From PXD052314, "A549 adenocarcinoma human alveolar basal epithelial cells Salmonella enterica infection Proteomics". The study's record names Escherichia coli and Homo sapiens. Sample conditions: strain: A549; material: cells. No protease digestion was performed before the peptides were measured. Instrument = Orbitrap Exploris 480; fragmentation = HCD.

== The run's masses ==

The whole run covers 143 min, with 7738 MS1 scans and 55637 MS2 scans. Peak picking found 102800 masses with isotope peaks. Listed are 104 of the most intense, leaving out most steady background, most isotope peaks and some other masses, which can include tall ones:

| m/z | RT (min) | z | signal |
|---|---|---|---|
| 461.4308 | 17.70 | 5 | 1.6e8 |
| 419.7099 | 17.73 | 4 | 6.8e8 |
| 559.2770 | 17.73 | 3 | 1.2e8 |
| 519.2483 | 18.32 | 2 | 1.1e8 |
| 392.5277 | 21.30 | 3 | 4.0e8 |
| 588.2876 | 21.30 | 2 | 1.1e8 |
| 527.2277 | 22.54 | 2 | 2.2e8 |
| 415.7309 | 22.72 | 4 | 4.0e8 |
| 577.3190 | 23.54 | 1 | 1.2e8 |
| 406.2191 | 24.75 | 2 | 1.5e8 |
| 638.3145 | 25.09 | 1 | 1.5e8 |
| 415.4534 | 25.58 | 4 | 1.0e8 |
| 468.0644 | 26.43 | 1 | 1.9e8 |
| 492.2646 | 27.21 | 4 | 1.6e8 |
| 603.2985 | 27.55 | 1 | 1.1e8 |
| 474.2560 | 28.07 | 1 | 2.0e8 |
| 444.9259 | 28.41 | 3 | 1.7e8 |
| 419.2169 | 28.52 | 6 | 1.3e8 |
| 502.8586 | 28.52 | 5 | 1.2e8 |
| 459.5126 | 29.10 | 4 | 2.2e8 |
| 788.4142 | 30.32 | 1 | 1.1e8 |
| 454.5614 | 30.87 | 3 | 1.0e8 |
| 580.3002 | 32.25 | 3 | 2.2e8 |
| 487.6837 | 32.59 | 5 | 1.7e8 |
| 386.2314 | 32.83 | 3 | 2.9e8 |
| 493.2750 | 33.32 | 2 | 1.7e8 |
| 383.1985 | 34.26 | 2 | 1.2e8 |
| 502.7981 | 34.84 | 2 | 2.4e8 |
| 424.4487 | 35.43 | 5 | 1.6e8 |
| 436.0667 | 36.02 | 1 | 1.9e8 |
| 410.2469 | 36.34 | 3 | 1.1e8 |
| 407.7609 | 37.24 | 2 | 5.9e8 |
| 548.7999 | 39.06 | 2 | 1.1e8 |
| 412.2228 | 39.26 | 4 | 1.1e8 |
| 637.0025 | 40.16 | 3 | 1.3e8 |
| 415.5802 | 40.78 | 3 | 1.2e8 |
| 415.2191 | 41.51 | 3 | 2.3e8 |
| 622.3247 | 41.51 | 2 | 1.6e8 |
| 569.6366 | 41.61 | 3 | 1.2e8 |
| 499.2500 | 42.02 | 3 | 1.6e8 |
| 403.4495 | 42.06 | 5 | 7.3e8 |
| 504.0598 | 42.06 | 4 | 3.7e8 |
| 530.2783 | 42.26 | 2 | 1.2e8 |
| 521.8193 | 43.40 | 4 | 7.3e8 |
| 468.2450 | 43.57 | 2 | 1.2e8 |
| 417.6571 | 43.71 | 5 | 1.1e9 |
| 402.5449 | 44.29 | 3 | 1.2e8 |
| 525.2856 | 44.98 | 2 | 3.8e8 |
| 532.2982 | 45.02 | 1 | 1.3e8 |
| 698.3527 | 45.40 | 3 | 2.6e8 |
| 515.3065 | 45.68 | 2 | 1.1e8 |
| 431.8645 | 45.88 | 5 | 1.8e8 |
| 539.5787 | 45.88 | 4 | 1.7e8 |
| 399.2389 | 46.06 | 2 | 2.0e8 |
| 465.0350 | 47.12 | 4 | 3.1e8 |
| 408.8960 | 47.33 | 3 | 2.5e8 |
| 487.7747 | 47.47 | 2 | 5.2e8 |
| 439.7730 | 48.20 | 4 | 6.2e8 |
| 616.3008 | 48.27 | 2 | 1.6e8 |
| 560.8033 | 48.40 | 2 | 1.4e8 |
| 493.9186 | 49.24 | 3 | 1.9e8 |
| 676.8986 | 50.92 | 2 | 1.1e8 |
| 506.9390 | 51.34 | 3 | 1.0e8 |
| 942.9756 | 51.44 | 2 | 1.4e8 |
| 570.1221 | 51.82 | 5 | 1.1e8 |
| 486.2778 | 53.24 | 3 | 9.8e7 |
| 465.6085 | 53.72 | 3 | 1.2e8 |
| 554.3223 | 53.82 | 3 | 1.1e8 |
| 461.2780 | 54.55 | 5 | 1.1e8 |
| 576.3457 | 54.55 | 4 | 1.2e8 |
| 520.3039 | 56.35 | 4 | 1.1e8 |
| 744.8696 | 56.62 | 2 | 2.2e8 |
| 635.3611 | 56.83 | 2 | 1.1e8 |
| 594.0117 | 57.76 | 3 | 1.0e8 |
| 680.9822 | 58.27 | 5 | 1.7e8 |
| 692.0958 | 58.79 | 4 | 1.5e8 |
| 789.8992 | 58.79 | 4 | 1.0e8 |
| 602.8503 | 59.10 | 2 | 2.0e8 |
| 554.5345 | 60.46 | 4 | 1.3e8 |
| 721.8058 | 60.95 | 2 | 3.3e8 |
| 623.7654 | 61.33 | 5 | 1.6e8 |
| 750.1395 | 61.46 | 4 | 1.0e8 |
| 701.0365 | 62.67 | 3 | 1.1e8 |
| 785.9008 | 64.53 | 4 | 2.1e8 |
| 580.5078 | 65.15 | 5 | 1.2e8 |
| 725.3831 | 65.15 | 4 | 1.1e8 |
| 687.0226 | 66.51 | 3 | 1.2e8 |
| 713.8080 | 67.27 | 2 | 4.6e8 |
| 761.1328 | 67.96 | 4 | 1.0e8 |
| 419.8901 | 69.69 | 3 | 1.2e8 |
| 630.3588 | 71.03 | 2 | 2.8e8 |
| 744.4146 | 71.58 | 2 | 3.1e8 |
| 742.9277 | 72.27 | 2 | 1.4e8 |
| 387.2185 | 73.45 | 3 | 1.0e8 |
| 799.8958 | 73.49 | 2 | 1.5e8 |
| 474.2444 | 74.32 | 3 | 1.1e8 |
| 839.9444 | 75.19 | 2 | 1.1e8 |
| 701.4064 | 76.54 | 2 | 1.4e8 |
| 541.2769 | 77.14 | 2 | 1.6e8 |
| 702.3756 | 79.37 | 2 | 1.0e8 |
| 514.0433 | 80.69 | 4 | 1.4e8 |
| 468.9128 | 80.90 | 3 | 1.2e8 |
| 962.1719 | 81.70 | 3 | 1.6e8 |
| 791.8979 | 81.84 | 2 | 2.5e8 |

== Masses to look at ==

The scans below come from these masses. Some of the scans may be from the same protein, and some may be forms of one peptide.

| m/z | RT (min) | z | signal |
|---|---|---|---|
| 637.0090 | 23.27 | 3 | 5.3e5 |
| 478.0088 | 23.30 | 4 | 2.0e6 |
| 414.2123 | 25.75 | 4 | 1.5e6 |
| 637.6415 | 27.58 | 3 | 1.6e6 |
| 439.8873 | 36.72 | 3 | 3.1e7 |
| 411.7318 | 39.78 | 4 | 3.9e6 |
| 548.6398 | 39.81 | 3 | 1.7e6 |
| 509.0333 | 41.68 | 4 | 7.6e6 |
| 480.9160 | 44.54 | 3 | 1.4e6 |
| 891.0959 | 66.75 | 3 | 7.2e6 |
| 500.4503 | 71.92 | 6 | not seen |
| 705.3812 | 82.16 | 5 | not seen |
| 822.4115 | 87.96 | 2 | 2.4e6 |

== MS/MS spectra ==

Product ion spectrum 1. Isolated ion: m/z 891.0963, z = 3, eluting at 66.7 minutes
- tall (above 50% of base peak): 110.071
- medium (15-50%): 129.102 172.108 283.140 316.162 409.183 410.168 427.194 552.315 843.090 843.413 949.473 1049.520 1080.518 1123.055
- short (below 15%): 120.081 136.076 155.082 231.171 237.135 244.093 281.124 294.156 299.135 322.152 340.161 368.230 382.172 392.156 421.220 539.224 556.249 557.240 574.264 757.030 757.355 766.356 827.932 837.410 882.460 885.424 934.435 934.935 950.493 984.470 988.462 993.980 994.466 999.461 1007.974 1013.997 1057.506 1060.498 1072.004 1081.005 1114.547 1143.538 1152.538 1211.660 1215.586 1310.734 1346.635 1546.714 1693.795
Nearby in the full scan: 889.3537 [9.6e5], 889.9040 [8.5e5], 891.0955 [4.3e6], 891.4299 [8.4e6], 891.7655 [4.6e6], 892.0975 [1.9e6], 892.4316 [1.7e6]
Proposed sequence: SGPGQFAENETNEVNFREIPSHVL (confident)
Annotated peaks: imm H = 110.071, internal PGQ = 283.140, y5 = 552.315, y19^2 = 1123.055, y18^2 = 1049.520, b5-NH3 = 410.168, b5 = 427.194, y16^2 = 949.473, b5-H2O = 409.183, y3 = 368.230, b4 = 299.135, internal PSHV = 421.220, y10 = 1211.660, y17^2 = 1013.997, imm F = 120.081, internal GP = 155.082, internal PSH = 322.152, b6-NH3 = 557.240, b6-H2O = 556.249, precursor-NH3^3 = 885.424, y2 = 231.171, b6 = 574.264, internal GPGQ = 340.161, y19-NH3^2 = 1114.547, y21^2 = 1215.586, y11 = 1310.734, internal HV = 237.135, b19^2 = 1060.498, y14^2 = 827.932, b21-H2O^2 = 1143.538, b21^2 = 1152.538, b4-H2O = 281.124, internal EN = 244.093

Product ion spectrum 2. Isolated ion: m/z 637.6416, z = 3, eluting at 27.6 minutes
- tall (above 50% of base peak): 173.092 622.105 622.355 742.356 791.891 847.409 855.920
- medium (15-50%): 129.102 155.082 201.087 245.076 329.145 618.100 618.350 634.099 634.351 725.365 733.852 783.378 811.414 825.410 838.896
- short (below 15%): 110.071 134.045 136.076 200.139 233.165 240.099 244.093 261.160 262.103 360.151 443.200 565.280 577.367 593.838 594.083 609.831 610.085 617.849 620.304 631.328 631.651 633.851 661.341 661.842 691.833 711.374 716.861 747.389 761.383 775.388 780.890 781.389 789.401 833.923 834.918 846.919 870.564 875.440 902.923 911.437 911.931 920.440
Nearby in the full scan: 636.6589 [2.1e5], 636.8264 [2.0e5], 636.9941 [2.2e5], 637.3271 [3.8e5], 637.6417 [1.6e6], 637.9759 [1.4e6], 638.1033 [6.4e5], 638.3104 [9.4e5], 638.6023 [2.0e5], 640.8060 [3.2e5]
Proposed sequence: AEQVTYQRNRFGAQQD (confident)
Annotated peaks: y14^2 = 855.920, a2 = 173.092, y13^2 = 791.891, y12^2 = 742.356, y14-NH3^2 = 847.409, b2 = 201.087, b14^2 = 825.410, b3 = 329.145, y13-NH3^2 = 783.378, y2-NH3 = 245.076, y2-H2O = 244.093, y1 = 134.045, b12-H2O^2 = 716.861, y11^2 = 691.833, y15-NH3^2 = 911.931, y14-H2O^2 = 846.919, y15^2 = 920.440, b13^2 = 761.383, y15-H2O^2 = 911.437, y2 = 262.103, imm Y = 136.076

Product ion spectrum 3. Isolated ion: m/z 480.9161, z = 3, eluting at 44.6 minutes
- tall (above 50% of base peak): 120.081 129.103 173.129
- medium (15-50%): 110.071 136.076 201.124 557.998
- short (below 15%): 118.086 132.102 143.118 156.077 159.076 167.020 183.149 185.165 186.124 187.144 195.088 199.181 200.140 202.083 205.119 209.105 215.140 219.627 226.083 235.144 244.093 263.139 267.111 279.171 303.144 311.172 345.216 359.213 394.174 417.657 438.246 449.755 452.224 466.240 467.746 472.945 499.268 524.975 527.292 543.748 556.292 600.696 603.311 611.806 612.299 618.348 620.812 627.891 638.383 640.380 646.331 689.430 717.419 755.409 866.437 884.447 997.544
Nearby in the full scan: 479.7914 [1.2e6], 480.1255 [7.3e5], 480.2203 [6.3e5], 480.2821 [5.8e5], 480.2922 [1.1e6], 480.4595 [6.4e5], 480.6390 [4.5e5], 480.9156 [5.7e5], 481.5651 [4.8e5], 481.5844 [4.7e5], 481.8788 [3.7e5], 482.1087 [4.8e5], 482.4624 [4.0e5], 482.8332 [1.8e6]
Proposed sequence: SIENLEDLKGHSV (confident)
Annotated peaks: a2 = 173.129, imm H = 110.071, b2 = 201.124, y8 = 884.447, y7 = 755.409, y11-H2O^2 = 611.806, y11-NH3^2 = 612.299, y5 = 527.292, y11^2 = 620.812, y2 = 205.119, y9 = 997.544, y1 = 118.086, y6 = 640.380, y10^2 = 556.292, y9^2 = 499.268, y8-H2O = 866.437

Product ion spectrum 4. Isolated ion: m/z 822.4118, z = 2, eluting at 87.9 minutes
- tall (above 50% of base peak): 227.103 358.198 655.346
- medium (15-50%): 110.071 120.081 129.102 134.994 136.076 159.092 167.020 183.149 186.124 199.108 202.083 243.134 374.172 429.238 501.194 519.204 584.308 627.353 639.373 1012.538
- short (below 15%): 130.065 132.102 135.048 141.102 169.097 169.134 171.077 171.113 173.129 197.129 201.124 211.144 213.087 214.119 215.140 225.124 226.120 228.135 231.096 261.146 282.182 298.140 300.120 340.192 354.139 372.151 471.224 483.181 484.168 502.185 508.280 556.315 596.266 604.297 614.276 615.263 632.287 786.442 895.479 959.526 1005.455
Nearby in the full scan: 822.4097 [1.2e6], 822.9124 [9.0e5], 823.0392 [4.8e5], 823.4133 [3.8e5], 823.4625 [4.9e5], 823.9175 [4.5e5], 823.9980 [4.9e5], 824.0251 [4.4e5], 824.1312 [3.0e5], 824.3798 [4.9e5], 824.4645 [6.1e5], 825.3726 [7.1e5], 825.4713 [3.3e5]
Proposed sequence: NSSTEIPEFPIAPEI (confident)
Annotated peaks: y3 = 358.198, internal PEFPIA = 655.346, imm F = 120.081, internal PEF = 374.172, y6 = 639.373, b5-H2O = 501.194, y4 = 429.238, b5 = 519.204, y2-H2O = 243.134, b2 = 202.083, internal PEFPI = 584.308, y9 = 1012.538, internal PIA = 282.182, b6 = 632.287, internal APE = 298.140, y7 = 786.442, b4-H2O = 372.151, b9 = 1005.455, b5-NH3 = 502.185, b6-H2O = 614.276, internal PIAPE = 508.280, internal PEFP = 471.224, a6 = 604.297, y1 = 132.102, y2 = 261.146, b6-NH3 = 615.263

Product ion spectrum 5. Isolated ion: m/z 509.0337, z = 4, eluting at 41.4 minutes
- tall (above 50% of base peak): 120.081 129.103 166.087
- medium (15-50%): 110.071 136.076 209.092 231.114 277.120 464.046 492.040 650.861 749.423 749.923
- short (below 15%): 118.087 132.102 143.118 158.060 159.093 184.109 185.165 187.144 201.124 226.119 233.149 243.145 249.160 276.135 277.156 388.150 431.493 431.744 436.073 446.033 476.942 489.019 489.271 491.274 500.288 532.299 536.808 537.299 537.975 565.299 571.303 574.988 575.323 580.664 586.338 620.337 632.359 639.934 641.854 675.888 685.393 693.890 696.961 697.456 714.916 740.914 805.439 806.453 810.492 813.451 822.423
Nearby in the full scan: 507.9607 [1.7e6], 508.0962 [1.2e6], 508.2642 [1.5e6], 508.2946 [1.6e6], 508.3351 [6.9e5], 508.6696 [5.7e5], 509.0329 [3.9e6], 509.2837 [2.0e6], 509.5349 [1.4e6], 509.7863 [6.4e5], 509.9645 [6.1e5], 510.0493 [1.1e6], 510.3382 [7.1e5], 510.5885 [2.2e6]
Proposed sequence: NKFSHDLKRKMILQQF (probable)
Annotated peaks: imm F = 120.081, y1 = 166.087, y2-NH3 = 277.120, b12^2 = 749.923, imm H = 110.071, b2-NH3 = 226.119, b14^3 = 580.664, b13^3 = 537.975, y2-H2O = 276.135, b12^3 = 500.288, y13-H2O^2 = 813.451, b13^2 = 806.453, b12-H2O^2 = 740.914, y8^2 = 532.299, b2 = 243.145

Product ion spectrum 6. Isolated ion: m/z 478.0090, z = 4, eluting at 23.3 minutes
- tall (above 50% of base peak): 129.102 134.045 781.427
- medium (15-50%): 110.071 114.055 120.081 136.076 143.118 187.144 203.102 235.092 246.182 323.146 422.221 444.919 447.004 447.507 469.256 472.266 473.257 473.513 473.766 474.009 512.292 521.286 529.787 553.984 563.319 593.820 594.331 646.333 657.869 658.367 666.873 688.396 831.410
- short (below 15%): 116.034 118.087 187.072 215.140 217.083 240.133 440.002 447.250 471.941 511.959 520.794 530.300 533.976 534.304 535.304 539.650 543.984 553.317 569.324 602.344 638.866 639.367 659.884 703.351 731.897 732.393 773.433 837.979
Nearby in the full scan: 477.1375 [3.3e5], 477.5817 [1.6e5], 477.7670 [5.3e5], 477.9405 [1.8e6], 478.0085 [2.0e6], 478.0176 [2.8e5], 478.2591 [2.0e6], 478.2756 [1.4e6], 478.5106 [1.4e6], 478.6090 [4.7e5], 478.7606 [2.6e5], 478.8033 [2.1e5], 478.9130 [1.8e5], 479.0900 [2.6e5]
Proposed sequence: ANHVAKKDNKVAVGELTD (probable)
Annotated peaks: y1 = 134.045, b15^2 = 781.427, y2 = 235.092, b3 = 323.146, imm H = 110.071, b15^3 = 521.286, b11-H2O^2 = 594.331, precursor-H2O^4 = 473.513, b13^2 = 688.396, b4 = 422.221, precursor-H2O^4 iso1 = 473.766, y1-H2O = 116.034, b12^2 iso1 = 639.367, b12^2 = 638.866, y2-H2O = 217.083, b16^2 = 837.979

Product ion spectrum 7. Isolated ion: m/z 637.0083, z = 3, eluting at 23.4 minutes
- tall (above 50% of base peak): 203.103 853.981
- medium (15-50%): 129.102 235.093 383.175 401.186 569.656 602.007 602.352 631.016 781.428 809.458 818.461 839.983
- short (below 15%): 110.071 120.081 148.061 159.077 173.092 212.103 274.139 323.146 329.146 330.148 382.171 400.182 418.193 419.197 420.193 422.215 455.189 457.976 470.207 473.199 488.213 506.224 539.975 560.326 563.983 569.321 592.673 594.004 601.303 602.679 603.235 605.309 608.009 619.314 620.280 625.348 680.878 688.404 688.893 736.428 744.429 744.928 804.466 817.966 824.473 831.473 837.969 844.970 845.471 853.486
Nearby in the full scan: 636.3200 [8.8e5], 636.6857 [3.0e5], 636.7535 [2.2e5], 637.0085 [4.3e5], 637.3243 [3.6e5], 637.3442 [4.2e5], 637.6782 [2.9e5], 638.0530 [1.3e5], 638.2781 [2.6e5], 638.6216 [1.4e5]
Same neutral mass as scan 6, at another charge and at about the same time. Shared peaks include that scan's b3, b4, b15^2, b16^2 and y2.
Proposed sequence: ANHVAKKDNKVAVGELTD (probable)
Annotated peaks: y2 = 235.093, b15^2 = 781.428, b3 = 323.146, imm H = 110.071, b16^2 = 837.969, b4 = 422.215

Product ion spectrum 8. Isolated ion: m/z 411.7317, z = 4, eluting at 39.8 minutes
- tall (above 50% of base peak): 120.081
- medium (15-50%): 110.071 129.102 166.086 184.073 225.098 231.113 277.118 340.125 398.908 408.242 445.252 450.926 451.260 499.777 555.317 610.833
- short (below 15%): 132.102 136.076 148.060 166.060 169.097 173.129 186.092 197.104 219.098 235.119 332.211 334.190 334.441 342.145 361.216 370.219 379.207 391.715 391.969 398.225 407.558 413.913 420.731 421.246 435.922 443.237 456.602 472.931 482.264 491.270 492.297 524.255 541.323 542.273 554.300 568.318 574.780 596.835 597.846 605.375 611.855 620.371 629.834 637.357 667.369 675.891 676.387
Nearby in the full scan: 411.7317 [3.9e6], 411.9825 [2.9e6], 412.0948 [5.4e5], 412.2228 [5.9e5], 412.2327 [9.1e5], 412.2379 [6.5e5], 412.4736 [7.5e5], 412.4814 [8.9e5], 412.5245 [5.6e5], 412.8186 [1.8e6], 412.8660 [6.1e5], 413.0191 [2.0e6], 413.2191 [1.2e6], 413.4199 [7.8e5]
Against scan 5, this peptide measures about 389.21 Da lighter. The peaks in common include that scan's y1. Moved by the same mass, divided by the ion's charge: that scan's b12^2 to 555.317 (b9^2 here), b13^2 to 611.855 (b10^2 here), b13^3 to 408.242 (b10^3 here), b14^3 to 450.926 (b11^3 here).
Proposed sequence: SHDLKRKMILQQF (confident)
Annotated peaks: imm F = 120.081, y1 = 166.086, b10^3 = 408.242, b2 = 225.098, b3 = 340.125, b11^3 iso1 = 451.260, b11^3 = 450.926, b9^2 = 555.317, imm H = 110.071, y2-NH3 = 277.118, b10^2 = 611.855, b11^2 iso1 = 676.387, b11^2 = 675.891, a2 = 197.104, b11-NH3^2 = 667.369

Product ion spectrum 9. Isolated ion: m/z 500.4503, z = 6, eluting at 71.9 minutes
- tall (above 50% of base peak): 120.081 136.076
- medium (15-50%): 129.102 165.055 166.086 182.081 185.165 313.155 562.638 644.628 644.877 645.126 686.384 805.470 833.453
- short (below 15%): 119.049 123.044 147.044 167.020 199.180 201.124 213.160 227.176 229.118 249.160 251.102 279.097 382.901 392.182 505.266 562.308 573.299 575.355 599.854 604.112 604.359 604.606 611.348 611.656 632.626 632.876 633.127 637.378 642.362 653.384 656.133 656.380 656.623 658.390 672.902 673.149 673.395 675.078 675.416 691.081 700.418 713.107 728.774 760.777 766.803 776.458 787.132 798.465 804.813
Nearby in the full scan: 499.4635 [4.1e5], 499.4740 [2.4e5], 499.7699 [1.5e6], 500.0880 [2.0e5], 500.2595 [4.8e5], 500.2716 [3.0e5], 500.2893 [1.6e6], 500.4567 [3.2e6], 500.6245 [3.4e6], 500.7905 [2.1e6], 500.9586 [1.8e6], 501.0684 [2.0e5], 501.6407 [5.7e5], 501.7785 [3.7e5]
Proposed sequence: not identified

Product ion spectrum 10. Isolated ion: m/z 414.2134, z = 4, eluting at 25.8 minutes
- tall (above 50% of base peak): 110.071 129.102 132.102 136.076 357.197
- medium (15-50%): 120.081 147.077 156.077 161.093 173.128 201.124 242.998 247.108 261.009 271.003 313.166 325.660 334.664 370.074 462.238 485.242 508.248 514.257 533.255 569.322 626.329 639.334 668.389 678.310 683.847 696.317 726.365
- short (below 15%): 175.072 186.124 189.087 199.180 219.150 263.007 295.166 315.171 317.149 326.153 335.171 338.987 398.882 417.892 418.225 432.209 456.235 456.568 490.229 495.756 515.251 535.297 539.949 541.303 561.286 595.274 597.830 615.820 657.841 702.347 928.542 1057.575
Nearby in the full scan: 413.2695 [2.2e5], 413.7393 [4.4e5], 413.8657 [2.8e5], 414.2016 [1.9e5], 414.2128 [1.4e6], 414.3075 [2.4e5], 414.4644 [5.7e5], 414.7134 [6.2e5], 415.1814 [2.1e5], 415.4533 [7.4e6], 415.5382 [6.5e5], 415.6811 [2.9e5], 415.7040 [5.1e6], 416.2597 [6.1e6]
Proposed sequence: ISSDGHEFIVKREH (confident)
Annotated peaks: imm H = 110.071, a2 = 173.128, imm F = 120.081, y1 = 156.077, y11^2 = 683.847, y13^3 = 514.257, y10^2 = 626.329, y5 = 668.389, y12^3 = 485.242, y4 = 569.322, b2 = 201.124, y11^3 iso1 = 456.568, y11^3 = 456.235, y9^2 = 597.830, y8 = 1057.575, y9^3 = 398.882, y10^3 iso1 = 418.225, y10^3 = 417.892, y7 = 928.542

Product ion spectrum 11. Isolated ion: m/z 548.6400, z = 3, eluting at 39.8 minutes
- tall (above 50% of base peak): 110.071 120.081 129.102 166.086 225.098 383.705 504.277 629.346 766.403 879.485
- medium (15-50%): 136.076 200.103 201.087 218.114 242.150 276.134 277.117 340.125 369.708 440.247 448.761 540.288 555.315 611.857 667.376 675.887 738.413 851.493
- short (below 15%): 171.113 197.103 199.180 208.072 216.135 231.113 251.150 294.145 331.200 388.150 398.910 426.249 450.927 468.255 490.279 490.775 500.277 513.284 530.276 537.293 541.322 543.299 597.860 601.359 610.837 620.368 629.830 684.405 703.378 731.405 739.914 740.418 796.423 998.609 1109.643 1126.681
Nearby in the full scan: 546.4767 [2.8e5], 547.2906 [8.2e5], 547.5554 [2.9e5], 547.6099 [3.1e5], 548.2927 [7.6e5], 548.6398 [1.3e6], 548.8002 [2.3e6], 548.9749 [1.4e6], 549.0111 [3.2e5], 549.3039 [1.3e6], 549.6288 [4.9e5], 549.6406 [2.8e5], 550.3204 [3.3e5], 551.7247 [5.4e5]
The same neutral mass as scan 8, at another charge and at about the same time. Recurring here: scan 8's b2, b3, b9^2, b10^2, b11^2 and y1.
Proposed sequence: SHDLKRKMILQQF (confident)
Annotated peaks: imm F = 120.081, imm H = 110.071, y1 = 166.086, b2 = 225.098, b11^2 = 675.887, b10^2 = 611.857, y2-NH3 = 277.117, y2-H2O = 276.134, b9^2 = 555.315, b3 = 340.125, b11-NH3^2 = 667.376, b12^2 iso1 = 740.418, b12^2 = 739.914, a2 = 197.103, b12-NH3^2 = 731.405, y2 = 294.145
Apparently also in the isolation window: MREIVHIQA (2+, m/z 548.80): y2 = 218.114, y3 = 331.200, y4 = 468.255, b4 = 530.276, b5 = 629.346, b6 = 766.403, b7 = 879.485

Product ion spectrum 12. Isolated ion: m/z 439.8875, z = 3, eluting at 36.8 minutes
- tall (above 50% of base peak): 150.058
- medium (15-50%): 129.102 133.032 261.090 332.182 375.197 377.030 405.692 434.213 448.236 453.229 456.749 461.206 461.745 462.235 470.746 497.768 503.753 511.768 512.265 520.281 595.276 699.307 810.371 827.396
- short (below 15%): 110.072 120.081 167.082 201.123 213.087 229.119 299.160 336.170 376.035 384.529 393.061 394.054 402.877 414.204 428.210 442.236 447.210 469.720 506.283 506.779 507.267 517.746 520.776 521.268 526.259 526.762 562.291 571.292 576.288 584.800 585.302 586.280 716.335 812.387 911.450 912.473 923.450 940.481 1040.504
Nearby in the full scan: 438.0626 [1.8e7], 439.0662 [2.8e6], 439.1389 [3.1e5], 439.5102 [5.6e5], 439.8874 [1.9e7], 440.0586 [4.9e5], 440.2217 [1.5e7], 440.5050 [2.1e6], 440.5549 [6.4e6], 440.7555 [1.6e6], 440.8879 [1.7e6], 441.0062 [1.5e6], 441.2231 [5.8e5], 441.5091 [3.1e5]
Proposed sequence: no peptide assigned

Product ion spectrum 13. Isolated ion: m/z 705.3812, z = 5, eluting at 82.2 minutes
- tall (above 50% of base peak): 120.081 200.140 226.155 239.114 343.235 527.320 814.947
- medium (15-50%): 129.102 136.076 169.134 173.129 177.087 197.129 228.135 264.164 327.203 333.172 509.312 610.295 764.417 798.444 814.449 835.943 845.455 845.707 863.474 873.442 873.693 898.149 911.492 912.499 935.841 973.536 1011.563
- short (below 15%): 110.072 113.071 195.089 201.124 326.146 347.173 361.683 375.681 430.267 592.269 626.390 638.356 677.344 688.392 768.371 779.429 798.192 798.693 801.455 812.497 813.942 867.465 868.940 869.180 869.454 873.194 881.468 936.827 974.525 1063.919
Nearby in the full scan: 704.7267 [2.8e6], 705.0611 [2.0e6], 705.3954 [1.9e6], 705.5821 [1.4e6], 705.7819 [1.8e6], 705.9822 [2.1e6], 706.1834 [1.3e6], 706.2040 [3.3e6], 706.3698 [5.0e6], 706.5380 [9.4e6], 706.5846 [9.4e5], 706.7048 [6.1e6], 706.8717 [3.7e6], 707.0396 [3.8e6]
Proposed sequence: no reliable match

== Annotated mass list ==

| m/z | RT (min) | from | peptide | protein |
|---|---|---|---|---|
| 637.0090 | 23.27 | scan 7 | ANHVAKKDNKVAVGELTD | MCM2 |
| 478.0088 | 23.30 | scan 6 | ANHVAKKDNKVAVGELTD | MCM2 |
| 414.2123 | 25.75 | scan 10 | ISSDGHEFIVKREH | ELOC |
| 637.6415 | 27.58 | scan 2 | AEQVTYQRNRFGAQQD | MCM2 |
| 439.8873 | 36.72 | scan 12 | no label | - |
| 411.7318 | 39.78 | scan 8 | SHDLKRKMILQQF | MCM2 |
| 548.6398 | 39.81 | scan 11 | SHDLKRKMILQQF | MCM2 |
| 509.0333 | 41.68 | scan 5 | NKFSHDLKRKMILQQF | MCM2 |
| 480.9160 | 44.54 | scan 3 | SIENLEDLKGHSV | MCM2 |
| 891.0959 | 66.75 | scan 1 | SGPGQFAENETNEVNFREIPSHVL | ELOC |
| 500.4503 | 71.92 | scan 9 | no label | - |
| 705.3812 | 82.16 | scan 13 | no label | - |
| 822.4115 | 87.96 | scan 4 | NSSTEIPEFPIAPEI | ELOC |

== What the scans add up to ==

- Scans 1, 4 and 10: 3 peptides of Elongin-C (ELOC, Q15369). These scans cover residues 22-35, 47-70 and 85-99 of its 112 residues.
- Scans 2, 3, 5, 6, 7, 8 and 11: 5 peptides of DNA replication licensing factor MCM2 (MCM2, P49736). These scans cover residues 170-182, 441-458, 841-856 and 889-904 of its 904 residues.